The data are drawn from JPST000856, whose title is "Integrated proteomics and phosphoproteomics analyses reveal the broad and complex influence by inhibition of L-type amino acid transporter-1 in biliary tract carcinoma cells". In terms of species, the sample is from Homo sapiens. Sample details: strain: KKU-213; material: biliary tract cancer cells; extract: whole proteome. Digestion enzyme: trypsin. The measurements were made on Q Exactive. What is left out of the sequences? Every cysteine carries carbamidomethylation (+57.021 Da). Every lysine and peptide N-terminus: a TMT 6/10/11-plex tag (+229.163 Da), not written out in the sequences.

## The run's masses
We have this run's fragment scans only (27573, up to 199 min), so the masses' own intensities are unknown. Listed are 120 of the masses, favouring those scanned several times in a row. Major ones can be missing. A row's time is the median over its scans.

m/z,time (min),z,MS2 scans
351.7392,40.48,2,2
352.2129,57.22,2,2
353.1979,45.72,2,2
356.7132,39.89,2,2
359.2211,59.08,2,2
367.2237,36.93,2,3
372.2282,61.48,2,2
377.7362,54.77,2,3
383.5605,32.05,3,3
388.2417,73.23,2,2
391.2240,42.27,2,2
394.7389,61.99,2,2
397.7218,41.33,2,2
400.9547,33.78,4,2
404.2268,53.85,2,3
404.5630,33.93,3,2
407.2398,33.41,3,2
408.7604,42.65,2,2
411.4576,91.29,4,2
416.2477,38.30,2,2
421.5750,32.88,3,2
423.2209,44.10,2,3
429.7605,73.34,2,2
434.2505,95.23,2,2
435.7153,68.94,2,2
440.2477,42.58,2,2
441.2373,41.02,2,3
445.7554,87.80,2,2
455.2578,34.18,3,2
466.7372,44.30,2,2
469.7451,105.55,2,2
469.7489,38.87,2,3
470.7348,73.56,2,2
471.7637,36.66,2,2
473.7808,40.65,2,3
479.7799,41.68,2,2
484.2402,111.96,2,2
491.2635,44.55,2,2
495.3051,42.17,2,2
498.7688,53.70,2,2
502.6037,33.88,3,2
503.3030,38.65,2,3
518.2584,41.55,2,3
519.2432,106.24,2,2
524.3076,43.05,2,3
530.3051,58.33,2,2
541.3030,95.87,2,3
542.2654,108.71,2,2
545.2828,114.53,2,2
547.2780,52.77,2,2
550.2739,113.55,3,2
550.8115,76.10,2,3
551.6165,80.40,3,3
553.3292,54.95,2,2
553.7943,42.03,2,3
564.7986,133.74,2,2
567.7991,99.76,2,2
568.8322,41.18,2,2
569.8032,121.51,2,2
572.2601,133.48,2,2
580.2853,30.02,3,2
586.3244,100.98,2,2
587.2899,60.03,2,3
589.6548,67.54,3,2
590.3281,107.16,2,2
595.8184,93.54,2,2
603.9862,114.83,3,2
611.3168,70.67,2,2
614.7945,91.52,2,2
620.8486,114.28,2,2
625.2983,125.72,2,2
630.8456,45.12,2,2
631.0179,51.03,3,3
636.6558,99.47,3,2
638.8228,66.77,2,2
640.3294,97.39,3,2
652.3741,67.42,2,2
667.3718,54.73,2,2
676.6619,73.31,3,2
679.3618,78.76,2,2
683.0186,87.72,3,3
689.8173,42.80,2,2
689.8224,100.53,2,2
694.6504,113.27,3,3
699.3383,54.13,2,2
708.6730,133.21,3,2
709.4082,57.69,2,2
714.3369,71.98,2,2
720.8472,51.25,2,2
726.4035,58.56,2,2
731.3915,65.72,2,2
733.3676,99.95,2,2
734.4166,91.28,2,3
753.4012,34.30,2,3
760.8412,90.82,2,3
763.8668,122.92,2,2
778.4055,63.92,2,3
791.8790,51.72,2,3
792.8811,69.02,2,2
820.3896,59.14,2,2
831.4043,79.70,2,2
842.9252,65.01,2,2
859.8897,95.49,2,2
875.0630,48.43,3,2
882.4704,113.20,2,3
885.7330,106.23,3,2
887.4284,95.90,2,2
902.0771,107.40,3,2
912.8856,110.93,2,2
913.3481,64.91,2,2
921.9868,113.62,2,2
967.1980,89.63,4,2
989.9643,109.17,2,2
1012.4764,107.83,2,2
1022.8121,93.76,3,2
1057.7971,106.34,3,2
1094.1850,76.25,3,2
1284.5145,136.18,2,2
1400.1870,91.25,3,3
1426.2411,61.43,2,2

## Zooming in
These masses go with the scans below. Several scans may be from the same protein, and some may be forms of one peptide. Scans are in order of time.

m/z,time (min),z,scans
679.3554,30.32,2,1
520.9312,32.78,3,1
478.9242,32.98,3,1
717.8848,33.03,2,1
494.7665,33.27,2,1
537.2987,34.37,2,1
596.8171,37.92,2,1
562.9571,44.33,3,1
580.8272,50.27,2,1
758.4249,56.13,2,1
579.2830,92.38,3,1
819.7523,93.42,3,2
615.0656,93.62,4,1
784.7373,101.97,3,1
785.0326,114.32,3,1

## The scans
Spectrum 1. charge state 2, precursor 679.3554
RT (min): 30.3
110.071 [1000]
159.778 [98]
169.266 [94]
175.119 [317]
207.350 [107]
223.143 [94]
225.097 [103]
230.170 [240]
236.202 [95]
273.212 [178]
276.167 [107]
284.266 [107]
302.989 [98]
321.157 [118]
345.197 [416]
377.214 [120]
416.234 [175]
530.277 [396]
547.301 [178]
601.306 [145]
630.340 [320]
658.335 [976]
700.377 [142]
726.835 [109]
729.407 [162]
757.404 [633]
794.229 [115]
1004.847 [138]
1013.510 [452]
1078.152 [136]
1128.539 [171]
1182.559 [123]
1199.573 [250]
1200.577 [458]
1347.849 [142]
Fragment ions: 175.119 = y1+ | 276.167 = y2+ | 377.214 = y3+ | 601.306 = y5+ | 700.377 = y6+ | 1013.510 = y9+ | 345.197 = b1+ | 416.234 = b2+ | 530.277 = b3+ | 658.335 = b4+ | 757.404 = b5+ | 630.340 = a4+ | 729.407 = a5+ | 225.097 = int(HS) | 110.071 = imm(H) | 230.170 = intact tag
Best candidate: DANQVHSTTR
How sure: confident
Other contenders: none
From: Interferon regulatory factor 2-binding protein 2 (IRF2BP2, Q7Z5L9)

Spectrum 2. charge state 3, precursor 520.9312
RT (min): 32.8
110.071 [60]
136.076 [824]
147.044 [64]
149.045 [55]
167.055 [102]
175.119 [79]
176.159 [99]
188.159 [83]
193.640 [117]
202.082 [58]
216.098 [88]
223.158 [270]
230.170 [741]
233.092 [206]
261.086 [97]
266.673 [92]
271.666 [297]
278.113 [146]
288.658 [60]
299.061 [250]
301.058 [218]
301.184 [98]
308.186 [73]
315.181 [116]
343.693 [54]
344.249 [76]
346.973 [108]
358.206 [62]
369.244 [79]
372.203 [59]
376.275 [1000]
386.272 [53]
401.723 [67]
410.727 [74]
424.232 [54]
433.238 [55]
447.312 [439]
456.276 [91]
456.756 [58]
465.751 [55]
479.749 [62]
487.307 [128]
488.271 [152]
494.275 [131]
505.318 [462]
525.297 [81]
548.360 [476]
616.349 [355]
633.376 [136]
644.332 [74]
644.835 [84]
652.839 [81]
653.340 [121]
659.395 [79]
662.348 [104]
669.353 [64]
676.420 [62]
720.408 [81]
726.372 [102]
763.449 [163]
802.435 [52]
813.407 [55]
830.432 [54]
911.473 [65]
Fragment ions: 376.275 = y1+ | 505.318 = y2+ | 633.376 = y3+ | 720.408 = y4+ | 386.272 = b1+ | 193.640 = b1++ | 487.307 = y2-H2O+ | 616.349 = y3-NH3+ | 308.186 = y3-H2O++ | 456.276 = b2-NH3+ | 271.666 = b3-H3PO4++ | 315.181 = b4-H3PO4++ | 343.693 = b5-H3PO4++ | 372.203 = b6-H3PO4++ | 830.432 = b7-H3PO4+ | 479.749 = b8-H3PO4++ | 488.271 = precursor-H3PO4+++ | 202.082 = int(SGG) | 230.170 = intact tag
Best candidate: RSS[Phospho]SGGSQEK
How sure: probable
Other contenders: RS[Phospho]SSGGSQEK [unlikely]
From: Lysine-specific demethylase 9 (RSBN1, Q5VWQ0)

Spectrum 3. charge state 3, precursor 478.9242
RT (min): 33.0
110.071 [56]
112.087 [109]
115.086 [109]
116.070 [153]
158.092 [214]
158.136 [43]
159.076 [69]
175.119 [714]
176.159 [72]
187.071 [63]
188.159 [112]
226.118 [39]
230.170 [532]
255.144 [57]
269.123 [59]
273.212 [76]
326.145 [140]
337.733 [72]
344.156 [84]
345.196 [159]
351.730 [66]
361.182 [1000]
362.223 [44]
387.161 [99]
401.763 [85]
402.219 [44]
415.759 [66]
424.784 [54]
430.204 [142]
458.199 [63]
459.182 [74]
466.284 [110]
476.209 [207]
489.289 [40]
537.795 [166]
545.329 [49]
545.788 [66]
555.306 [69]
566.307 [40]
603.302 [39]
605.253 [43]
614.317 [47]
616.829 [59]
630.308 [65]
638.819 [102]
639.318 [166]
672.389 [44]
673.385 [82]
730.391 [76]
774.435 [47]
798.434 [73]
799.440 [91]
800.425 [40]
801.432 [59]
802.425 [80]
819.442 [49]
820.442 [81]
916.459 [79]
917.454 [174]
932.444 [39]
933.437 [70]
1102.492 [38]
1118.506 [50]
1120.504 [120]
Fragment ions: 175.119 = y1+ | 361.182 = y3+ | 476.209 = y4+ | 605.253 = y5+ | 545.788 = y7++ | 345.196 = b1+ | 351.730 = b2++ | 415.759 = b3++ | 537.795 = b5++ | 566.307 = b6++ | 158.092 = y1-NH3+ | 344.156 = y3-NH3+ | 458.199 = y4-H2O+ | 459.182 = y4-NH3+ | 159.076 = int(GE-CO) | 187.071 = int(GE) | 730.391 = int(KQEN[Deamidated]) | 112.087 = imm(R-NH3) | 230.170 = intact tag
Best candidate: DKQEN[Deamidated]GER
How sure: confident
Other contenders: none
From: Lysine-specific demethylase 9 (RSBN1, Q5VWQ0)

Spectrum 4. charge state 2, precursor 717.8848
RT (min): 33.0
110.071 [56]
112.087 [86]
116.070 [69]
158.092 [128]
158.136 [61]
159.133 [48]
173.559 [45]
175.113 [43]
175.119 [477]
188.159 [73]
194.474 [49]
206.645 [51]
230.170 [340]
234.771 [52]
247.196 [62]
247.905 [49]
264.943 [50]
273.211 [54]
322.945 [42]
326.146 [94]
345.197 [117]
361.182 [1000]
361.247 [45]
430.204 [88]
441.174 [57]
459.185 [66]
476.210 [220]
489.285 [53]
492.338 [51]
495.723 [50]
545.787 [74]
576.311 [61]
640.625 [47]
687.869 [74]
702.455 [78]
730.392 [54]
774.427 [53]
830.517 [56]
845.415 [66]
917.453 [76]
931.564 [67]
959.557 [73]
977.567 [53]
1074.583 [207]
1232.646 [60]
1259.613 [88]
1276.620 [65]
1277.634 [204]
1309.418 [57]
The same neutral mass as scan 3, in a different charge state and at about the same time. Shared peaks include that scan's b1+, y1+, y3+, y4+ and y7++.
Fragment ions: 175.119 = y1+ | 361.182 = y3+ | 476.210 = y4+ | 545.787 = y7++ | 345.197 = b1+ | 702.455 = b2+ | 830.517 = b3+ | 959.557 = b4+ | 1074.583 = b5+ | 158.092 = y1-NH3+ | 459.185 = y4-NH3+ | 931.564 = a4+ | 730.392 = int(KQEN[Deamidated]) | 112.087 = imm(R-NH3) | 230.170 = intact tag
Best candidate: DKQEN[Deamidated]GER
How sure: confident
Other contenders: none
From: Lysine-specific demethylase 9 (RSBN1, Q5VWQ0)

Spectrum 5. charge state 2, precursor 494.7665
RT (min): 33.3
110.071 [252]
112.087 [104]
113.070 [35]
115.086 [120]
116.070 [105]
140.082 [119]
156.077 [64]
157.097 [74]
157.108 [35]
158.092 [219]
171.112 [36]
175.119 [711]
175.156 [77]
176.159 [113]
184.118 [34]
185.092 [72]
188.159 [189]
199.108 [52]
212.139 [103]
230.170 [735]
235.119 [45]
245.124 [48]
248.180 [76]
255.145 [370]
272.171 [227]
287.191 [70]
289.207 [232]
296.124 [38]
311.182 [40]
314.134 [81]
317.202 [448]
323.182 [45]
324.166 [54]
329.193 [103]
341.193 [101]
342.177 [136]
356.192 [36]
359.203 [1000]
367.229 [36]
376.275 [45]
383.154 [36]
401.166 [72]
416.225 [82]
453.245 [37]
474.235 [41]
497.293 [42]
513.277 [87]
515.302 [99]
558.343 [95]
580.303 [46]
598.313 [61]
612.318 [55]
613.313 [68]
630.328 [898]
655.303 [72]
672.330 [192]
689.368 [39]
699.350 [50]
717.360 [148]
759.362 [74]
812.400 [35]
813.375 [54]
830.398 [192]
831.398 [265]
Fragment ions: 175.119 = y1+ | 272.171 = y2+ | 359.203 = y3+ | 672.330 = y6+ | 317.202 = b1+ | 515.302 = b3+ | 630.328 = b4+ | 717.360 = b5+ | 157.108 = y1-H2O+ | 158.092 = y1-NH3+ | 255.145 = y2-NH3+ | 341.193 = y3-H2O+ | 342.177 = y3-NH3+ | 655.303 = y6-NH3+ | 497.293 = b3-H2O+ | 612.318 = b4-H2O+ | 699.350 = b5-H2O+ | 289.207 = a1+ | 689.368 = a5+ | 157.097 = int(SP-CO) | 171.112 = int(PT-CO) | 185.092 = int(SP) | 199.108 = int(PT) | 296.124 = int(PTD-H2O) | 314.134 = int(PTD) | 401.166 = int(PTDS) | 112.087 = imm(R-NH3) | 230.170 = intact tag
Best candidate: SPTDSPR
How sure: confident
Other contenders: none
From: Centromere protein F (CENPF, P49454) (or a close relative)

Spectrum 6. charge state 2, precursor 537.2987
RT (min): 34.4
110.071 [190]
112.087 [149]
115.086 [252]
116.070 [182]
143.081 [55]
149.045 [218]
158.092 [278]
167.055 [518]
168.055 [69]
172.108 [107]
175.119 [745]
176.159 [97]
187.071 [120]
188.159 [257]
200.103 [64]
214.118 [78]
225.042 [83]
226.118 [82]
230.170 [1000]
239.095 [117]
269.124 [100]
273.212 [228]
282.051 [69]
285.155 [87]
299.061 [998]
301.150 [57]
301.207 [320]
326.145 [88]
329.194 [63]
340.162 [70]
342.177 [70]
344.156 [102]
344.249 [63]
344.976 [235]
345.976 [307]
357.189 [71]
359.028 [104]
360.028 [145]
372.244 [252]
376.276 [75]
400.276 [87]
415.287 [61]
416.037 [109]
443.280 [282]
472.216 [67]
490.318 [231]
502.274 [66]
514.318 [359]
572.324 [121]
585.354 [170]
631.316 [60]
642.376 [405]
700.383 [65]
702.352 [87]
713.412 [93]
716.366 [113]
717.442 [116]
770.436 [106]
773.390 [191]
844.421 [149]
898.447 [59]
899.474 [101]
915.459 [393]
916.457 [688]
Fragment ions: 175.119 = y1+ | 631.316 = y7+ | 702.352 = y8+ | 773.390 = y9+ | 301.207 = b1+ | 372.244 = b2+ | 443.280 = b3+ | 514.318 = b4+ | 585.354 = b5+ | 642.376 = b6+ | 713.412 = b7+ | 770.436 = b8+ | 899.474 = b9+ | 158.092 = y1-NH3+ | 344.156 = y3-NH3+ | 472.216 = y5-NH3+ | 273.212 = a1+ | 344.249 = a2+ | 415.287 = a3+ | 200.103 = int(AAG) | 214.118 = int(AAA) | 285.155 = int(AAAA) | 112.087 = imm(R-NH3) | 230.170 = intact tag
Best candidate: AAAAAGAGER
How sure: confident
Other contenders: none
From: Nuclear envelope pore membrane protein POM 121 (POM121, Q96HA1) (or a close relative)

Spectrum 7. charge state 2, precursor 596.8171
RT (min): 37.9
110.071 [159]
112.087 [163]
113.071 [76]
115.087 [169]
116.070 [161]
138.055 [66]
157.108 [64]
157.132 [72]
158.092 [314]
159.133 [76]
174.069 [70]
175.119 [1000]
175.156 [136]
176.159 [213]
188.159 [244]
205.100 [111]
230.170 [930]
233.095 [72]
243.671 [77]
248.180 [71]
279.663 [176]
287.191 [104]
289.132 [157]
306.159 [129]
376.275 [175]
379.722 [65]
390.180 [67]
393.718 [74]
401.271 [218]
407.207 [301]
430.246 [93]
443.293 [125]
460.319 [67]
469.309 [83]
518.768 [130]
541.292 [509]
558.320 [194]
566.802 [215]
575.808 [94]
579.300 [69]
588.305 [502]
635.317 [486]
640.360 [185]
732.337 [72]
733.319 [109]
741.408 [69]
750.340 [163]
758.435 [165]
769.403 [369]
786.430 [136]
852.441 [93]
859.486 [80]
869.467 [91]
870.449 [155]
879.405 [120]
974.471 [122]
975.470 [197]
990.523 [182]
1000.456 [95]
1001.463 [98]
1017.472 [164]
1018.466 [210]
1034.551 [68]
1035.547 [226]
Fragment ions: 175.119 = y1+ | 306.159 = y2+ | 407.207 = y3+ | 635.317 = y5+ | 750.340 = y6+ | 287.191 = b1+ | 443.293 = b2+ | 558.320 = b3+ | 786.430 = b5+ | 393.718 = b5++ | 157.108 = y1-H2O+ | 158.092 = y1-NH3+ | 289.132 = y2-NH3+ | 390.180 = y3-NH3+ | 732.337 = y6-H2O+ | 733.319 = y6-NH3+ | 541.292 = b3-NH3+ | 640.360 = b4-NH3+ | 769.403 = b5-NH3+ | 869.467 = b6-H2O+ | 870.449 = b6-NH3+ | 758.435 = a5+ | 588.305 = precursor-NH3++ | 205.100 = int(TM-CO) | 233.095 = int(TM) | 112.087 = imm(R-NH3) | 230.170 = intact tag
Best candidate: GRDVETMR
How sure: confident
Other contenders: none
From: Importin subunit alpha-4 (KPNA3, O00505)

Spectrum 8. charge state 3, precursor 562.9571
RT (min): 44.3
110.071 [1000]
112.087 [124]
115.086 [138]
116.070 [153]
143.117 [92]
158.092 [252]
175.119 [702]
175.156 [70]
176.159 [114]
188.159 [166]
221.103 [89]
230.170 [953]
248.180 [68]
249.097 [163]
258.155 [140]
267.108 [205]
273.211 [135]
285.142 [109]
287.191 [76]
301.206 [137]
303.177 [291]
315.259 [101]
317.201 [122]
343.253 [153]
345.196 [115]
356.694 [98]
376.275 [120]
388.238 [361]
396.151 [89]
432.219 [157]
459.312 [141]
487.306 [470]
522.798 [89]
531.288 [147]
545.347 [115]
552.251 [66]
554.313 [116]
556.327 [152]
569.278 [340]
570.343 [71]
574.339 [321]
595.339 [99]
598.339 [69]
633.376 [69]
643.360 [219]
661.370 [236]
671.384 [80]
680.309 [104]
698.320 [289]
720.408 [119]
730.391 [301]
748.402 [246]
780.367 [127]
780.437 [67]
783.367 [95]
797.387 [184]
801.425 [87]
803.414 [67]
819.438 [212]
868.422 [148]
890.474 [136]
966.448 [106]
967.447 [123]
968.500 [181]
Fragment ions: 175.119 = y1+ | 303.177 = y2+ | 432.219 = y3+ | 569.278 = y4+ | 285.142 = y4++ | 698.320 = y5+ | 797.387 = y6+ | 868.422 = y7+ | 301.206 = b1+ | 388.238 = b2+ | 487.306 = b3+ | 574.339 = b4+ | 661.370 = b5+ | 748.402 = b6+ | 819.438 = b7+ | 890.474 = b8+ | 158.092 = y1-NH3+ | 552.251 = y4-NH3+ | 680.309 = y5-H2O+ | 780.367 = y6-NH3+ | 556.327 = b4-H2O+ | 643.360 = b5-H2O+ | 730.391 = b6-H2O+ | 801.425 = b7-H2O+ | 273.211 = a1+ | 459.312 = a3+ | 633.376 = a5+ | 720.408 = a6+ | 249.097 = int(EH-H2O) | 267.108 = int(EH) | 396.151 = int(EHE) | 110.071 = imm(H) | 112.087 = imm(R-NH3) | 230.170 = intact tag
Best candidate: ASVSSSAAVEHEQR
How sure: confident
Other contenders: none
From: Interferon regulatory factor 2-binding protein 2 (IRF2BP2, Q7Z5L9)

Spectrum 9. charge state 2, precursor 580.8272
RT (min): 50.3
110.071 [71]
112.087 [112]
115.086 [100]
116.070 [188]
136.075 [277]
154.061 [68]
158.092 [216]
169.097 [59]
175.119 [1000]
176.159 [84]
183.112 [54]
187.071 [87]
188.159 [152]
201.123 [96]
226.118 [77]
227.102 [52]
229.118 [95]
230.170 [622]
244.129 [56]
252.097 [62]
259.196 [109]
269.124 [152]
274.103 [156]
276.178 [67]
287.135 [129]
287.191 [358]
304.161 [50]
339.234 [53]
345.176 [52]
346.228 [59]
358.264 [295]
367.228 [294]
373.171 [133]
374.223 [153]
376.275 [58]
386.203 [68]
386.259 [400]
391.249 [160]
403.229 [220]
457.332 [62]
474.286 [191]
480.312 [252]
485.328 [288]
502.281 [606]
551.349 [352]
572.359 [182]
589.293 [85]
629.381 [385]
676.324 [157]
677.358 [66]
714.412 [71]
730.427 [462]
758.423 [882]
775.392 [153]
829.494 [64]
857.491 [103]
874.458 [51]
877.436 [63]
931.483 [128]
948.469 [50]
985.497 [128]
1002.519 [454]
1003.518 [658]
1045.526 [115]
Fragment ions: 175.119 = y1+ | 304.161 = y2+ | 403.229 = y3+ | 589.293 = y5+ | 676.324 = y6+ | 775.392 = y7+ | 874.458 = y8+ | 287.191 = b1+ | 386.259 = b2+ | 485.328 = b3+ | 572.359 = b4+ | 629.381 = b5+ | 758.423 = b6+ | 857.491 = b7+ | 158.092 = y1-NH3+ | 287.135 = y2-NH3+ | 386.203 = y3-NH3+ | 259.196 = a1+ | 358.264 = a2+ | 457.332 = a3+ | 730.427 = a6+ | 829.494 = a7+ | 187.071 = int(GE) | 201.123 = int(EV-CO) | 226.118 = int(VSG-H2O) | 229.118 = int(EV) | 244.129 = int(VSG) | 274.103 = int(SGE) | 373.171 = int(VSGE) | 112.087 = imm(R-NH3) | 230.170 = intact tag
Best candidate: GVVSGEVER
How sure: confident
Other contenders: none
From: CCAAT/enhancer-binding protein zeta (CEBPZ, Q03701)

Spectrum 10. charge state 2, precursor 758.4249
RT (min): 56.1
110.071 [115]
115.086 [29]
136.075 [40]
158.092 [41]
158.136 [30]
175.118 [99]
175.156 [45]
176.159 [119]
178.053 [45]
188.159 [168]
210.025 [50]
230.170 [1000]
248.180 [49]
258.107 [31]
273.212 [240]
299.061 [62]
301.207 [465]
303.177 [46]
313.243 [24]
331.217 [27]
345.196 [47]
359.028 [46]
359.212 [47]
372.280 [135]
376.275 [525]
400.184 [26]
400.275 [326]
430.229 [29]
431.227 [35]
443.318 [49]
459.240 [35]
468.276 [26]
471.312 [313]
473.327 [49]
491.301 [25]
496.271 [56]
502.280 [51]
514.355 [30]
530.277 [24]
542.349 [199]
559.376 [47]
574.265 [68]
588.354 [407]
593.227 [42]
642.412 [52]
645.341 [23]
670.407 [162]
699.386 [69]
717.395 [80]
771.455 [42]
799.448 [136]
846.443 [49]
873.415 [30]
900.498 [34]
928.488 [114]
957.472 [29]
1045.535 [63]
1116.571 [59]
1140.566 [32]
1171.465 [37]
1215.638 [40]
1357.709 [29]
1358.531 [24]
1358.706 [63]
Fragment ions: 376.275 = y1+ | 491.301 = y2+ | 588.354 = y3+ | 717.395 = y4+ | 846.443 = y5+ | 1045.535 = y7+ | 1116.571 = y8+ | 1215.638 = y9+ | 301.207 = b1+ | 400.275 = b2+ | 471.312 = b3+ | 542.349 = b4+ | 670.407 = b5+ | 799.448 = b6+ | 928.488 = b7+ | 1140.566 = b9+ | 699.386 = y4-H2O+ | 957.472 = y6-NH3+ | 273.212 = a1+ | 372.280 = a2+ | 443.318 = a3+ | 514.355 = a4+ | 642.412 = a5+ | 771.455 = a6+ | 900.498 = a7+ | 258.107 = int(QE) | 400.184 = int(AAQE) | 230.170 = intact tag
Best candidate: AVAAQEEPDK
How sure: confident
Other contenders: none
From: Lysine-specific demethylase 9 (RSBN1, Q5VWQ0)

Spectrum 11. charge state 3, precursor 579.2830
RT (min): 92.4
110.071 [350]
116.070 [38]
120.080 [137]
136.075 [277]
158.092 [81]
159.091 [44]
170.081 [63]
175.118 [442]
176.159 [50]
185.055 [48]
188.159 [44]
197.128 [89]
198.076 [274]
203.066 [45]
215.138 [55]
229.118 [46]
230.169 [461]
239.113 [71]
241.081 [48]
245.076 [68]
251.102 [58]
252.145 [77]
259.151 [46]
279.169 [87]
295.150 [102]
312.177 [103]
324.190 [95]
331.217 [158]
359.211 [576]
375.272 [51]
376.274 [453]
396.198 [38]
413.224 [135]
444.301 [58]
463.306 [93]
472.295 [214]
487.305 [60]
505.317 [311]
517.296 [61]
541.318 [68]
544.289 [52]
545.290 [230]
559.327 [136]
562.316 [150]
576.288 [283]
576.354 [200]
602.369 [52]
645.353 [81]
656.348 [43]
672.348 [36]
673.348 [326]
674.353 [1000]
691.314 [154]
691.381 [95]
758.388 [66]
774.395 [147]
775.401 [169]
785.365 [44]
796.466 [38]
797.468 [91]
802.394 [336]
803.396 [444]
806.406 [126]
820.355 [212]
Fragment ions: 175.118 = y1+ | 312.177 = y2+ | 413.224 = y3+ | 576.288 = y4+ | 691.314 = y5+ | 820.355 = y6+ | 359.211 = b1+ | 472.295 = b2+ | 559.327 = b3+ | 674.353 = b4+ | 803.396 = b5+ | 158.092 = y1-NH3+ | 295.150 = y2-NH3+ | 396.198 = y3-NH3+ | 541.318 = b3-H2O+ | 656.348 = b4-H2O+ | 331.217 = a1+ | 444.301 = a2+ | 775.401 = a5+ | 185.055 = int(SD-H2O) | 203.066 = int(SD) | 239.113 = int(TH) | 245.076 = int(DE) | 110.071 = imm(H) | 136.075 = imm(Y) | 230.169 = intact tag
Best candidate: ELSDEIEDYTHR
How sure: confident
Other contenders: none
From: Protein SCAI (SCAI, Q8N9R8)

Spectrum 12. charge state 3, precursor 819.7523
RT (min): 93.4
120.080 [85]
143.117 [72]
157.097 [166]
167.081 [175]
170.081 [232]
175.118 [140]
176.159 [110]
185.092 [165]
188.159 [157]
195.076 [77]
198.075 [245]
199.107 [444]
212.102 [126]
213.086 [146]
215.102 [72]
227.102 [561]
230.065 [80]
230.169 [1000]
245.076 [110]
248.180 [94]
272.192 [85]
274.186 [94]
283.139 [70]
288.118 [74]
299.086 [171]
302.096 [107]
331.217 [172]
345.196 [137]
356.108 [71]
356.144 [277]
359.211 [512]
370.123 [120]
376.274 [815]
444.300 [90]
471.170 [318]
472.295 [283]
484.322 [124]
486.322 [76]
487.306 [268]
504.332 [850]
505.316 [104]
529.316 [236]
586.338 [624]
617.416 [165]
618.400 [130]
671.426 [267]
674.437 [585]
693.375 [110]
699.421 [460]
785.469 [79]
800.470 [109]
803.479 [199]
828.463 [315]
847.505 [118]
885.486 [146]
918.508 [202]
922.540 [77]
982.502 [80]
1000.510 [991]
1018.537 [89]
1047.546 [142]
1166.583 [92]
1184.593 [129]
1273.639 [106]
Fragment ions: 376.274 = y1+ | 504.332 = y2+ | 617.416 = y3+ | 674.437 = y4+ | 803.479 = y5+ | 918.508 = y6+ | 1047.546 = y7+ | 1273.639 = y9+ | 359.211 = b1+ | 472.295 = b2+ | 529.316 = b3+ | 586.338 = b4+ | 699.421 = b5+ | 828.463 = b6+ | 885.486 = b7+ | 1000.510 = b8+ | 1184.593 = b10+ | 486.322 = y2-H2O+ | 487.306 = y2-NH3+ | 785.469 = y5-H2O+ | 982.502 = b8-H2O+ | 1166.583 = b10-H2O+ | 331.217 = a1+ | 444.300 = a2+ | 671.426 = a5+ | 800.470 = a6+ | 157.097 = int(PS-CO) | 167.081 = int(PS-H2O) | 185.092 = int(PS) | 199.107 = int(PE-CO) | 213.086 = int(DP) | 227.102 = int(PE) | 245.076 = int(ED) | 302.096 = int(EGD) | 356.144 = int(PEE) | 471.170 = int(PEED) | 230.169 = intact tag
Best candidate: ELGGLEGDPSPEEDEGIQK
How sure: confident
Other contenders: none
From: Protein canopy homolog 3 (CNPY3, Q9BT09)

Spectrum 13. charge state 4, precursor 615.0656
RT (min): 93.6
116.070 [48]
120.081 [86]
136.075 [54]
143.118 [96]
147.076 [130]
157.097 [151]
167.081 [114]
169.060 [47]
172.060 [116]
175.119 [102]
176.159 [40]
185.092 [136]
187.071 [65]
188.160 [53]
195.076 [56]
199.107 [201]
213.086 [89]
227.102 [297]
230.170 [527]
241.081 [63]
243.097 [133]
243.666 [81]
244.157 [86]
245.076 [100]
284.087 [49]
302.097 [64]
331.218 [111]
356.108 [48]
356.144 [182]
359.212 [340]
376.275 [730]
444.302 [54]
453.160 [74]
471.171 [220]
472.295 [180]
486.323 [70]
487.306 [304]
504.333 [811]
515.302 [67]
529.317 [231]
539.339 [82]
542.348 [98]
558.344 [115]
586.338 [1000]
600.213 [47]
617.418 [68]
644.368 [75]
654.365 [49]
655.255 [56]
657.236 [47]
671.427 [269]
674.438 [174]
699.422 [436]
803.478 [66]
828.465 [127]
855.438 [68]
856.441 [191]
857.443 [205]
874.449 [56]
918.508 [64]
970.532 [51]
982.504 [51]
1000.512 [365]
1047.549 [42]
Same neutral mass as scan 12, in a different charge state and at about the same time. Shared peaks include scan 12's b8+, y1+, y2+, y3+, y4+, y5+, y6+ and y7+.
Fragment ions: 376.275 = y1+ | 504.333 = y2+ | 617.418 = y3+ | 674.438 = y4+ | 803.478 = y5+ | 918.508 = y6+ | 1047.549 = y7+ | 359.212 = b1+ | 472.295 = b2+ | 529.317 = b3+ | 586.338 = b4+ | 699.422 = b5+ | 828.465 = b6+ | 1000.512 = b8+ | 486.323 = y2-H2O+ | 487.306 = y2-NH3+ | 244.157 = y2-NH3++ | 982.504 = b8-H2O+ | 331.218 = a1+ | 444.302 = a2+ | 558.344 = a4+ | 671.427 = a5+ | 157.097 = int(PS-CO) | 167.081 = int(PS-H2O) | 169.060 = int(EG-H2O) | 185.092 = int(PS) | 187.071 = int(EG) | 199.107 = int(PE-CO) | 213.086 = int(DP) | 227.102 = int(PE) | 245.076 = int(ED) | 284.087 = int(EGD-H2O) | 302.097 = int(EGD) | 356.144 = int(PEE) | 471.171 = int(PEED) | 600.213 = int(PEEDE) | 655.255 = int(PSPEED) | 657.236 = int(PEEDEG) | 230.170 = intact tag
Best candidate: ELGGLEGDPSPEEDEGIQK
How sure: confident
Other contenders: none
From: Protein canopy homolog 3 (CNPY3, Q9BT09)

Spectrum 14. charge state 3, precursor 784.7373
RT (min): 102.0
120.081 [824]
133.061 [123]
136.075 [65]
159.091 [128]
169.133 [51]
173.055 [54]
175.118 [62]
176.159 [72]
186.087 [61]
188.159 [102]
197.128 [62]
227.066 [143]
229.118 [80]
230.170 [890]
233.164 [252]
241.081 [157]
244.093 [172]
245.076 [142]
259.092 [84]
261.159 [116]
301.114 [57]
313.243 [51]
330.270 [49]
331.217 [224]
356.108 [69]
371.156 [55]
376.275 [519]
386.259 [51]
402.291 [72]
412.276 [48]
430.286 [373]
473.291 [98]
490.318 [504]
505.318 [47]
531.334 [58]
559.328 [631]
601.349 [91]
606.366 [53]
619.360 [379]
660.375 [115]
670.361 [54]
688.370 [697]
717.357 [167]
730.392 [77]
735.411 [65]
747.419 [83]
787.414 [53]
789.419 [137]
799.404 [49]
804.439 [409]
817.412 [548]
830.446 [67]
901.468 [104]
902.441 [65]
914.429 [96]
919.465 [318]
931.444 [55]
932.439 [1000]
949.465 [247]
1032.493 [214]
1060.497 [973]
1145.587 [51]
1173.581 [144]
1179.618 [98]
Fragment ions: 376.275 = y1+ | 490.318 = y2+ | 619.360 = y3+ | 747.419 = y4+ | 804.439 = y5+ | 919.465 = y6+ | 1179.618 = y8+ | 331.217 = b1+ | 430.286 = b2+ | 559.328 = b3+ | 688.370 = b4+ | 817.412 = b5+ | 932.439 = b6+ | 1060.497 = b7+ | 1173.581 = b8+ | 473.291 = y2-NH3+ | 601.349 = y3-H2O+ | 730.392 = y4-NH3+ | 787.414 = y5-NH3+ | 902.441 = y6-NH3+ | 412.276 = b2-H2O+ | 670.361 = b4-H2O+ | 799.404 = b5-H2O+ | 914.429 = b6-H2O+ | 402.291 = a2+ | 531.334 = a3+ | 660.375 = a4+ | 789.419 = a5+ | 1145.587 = a8+ | 173.055 = int(DG) | 186.087 = int(GQ) | 227.066 = int(ED-H2O) | 229.118 = int(VE) | 233.164 = int(IF-CO) | 241.081 = int(EE-H2O) | 244.093 = int(DQ) | 245.076 = int(ED) | 259.092 = int(EE) | 261.159 = int(IF) | 301.114 = int(DGQ) | 120.081 = imm(F) | 230.170 = intact tag
Best candidate: TVEEEDQIFLDGQENK
How sure: confident
Other contenders: none
From: Nuclear envelope pore membrane protein POM 121 (POM121, Q96HA1) (or a close relative)

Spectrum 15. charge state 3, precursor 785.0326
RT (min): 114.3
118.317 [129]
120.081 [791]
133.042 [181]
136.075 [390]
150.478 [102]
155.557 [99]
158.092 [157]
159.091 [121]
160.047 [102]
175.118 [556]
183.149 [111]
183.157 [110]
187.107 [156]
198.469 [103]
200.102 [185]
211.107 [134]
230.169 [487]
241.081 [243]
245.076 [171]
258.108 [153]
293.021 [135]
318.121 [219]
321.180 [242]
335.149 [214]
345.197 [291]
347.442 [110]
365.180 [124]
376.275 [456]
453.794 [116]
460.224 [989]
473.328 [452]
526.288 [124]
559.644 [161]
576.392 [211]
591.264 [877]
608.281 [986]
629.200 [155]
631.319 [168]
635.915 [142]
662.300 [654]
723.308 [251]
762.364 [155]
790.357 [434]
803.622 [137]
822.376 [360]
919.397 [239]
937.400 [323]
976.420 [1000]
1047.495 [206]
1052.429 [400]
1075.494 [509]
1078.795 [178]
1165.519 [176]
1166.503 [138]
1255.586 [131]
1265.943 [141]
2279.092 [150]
Fragment ions: 175.118 = y1+ | 335.149 = y2+ | 608.281 = y5+ | 723.308 = y6+ | 822.376 = y7+ | 937.400 = y8+ | 1052.429 = y9+ | 1165.519 = y10+ | 345.197 = b1+ | 460.224 = b2+ | 591.264 = b3+ | 662.300 = b4+ | 790.357 = b5+ | 919.397 = b6+ | 976.420 = b7+ | 1075.494 = b8+ | 158.092 = y1-NH3+ | 318.121 = y2-NH3+ | 762.364 = a5+ | 1047.495 = a8+ | 187.107 = int(SV) | 200.102 = int(AQ) | 258.108 = int(QE) | 133.042 = imm(C(cam)) | 230.169 = intact tag
Best candidate: DN[Deamidated]MAQEGVILDDVDSSVCR
How sure: confident
Other contenders: none
From: N-terminal Xaa-Pro-Lys N-methyltransferase 1 (NTMT1, Q9BV86)

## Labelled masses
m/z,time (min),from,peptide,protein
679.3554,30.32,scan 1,DANQVHSTTR,IRF2BP2
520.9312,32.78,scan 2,RSS[Phospho]SGGSQEK (site uncertain),RSBN1
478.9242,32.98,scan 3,DKQEN[Deamidated]GER,RSBN1
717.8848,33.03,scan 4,DKQEN[Deamidated]GER,RSBN1
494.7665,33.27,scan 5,SPTDSPR,CENPF (or a close relative)
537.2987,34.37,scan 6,AAAAAGAGER,POM121 (or a close relative)
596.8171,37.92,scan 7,GRDVETMR,KPNA3
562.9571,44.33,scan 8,ASVSSSAAVEHEQR,IRF2BP2
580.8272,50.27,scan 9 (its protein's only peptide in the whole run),GVVSGEVER,CEBPZ (rests on one peptide)
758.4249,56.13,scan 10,AVAAQEEPDK,RSBN1
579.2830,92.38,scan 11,ELSDEIEDYTHR,SCAI
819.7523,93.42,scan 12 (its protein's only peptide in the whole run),ELGGLEGDPSPEEDEGIQK,CNPY3 (rests on one peptide)
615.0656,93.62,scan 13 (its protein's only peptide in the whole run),ELGGLEGDPSPEEDEGIQK,CNPY3 (rests on one peptide)
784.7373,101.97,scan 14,TVEEEDQIFLDGQENK,POM121 (or a close relative)
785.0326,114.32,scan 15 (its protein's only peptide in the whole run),DN[Deamidated]MAQEGVILDDVDSSVCR,NTMT1 (rests on one peptide)

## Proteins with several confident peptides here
- Scans 1 and 8: 2 peptides of Interferon regulatory factor 2-binding protein 2 (IRF2BP2, Q7Z5L9). These scans cover residues 239-252 and 443-452 of its 587 residues.
- Scans 2, 3, 4 and 10: 3 peptides of Lysine-specific demethylase 9 (RSBN1, Q5VWQ0). These scans cover residues 61-70, 90-99 and 215-222 of its 802 residues.
- Scans 6 and 14: 2 peptides of Nuclear envelope pore membrane protein POM 121 (POM121, Q96HA1). These scans cover residues 4-13 and 324-339 of its 1249 residues. Each could also come from a close relative.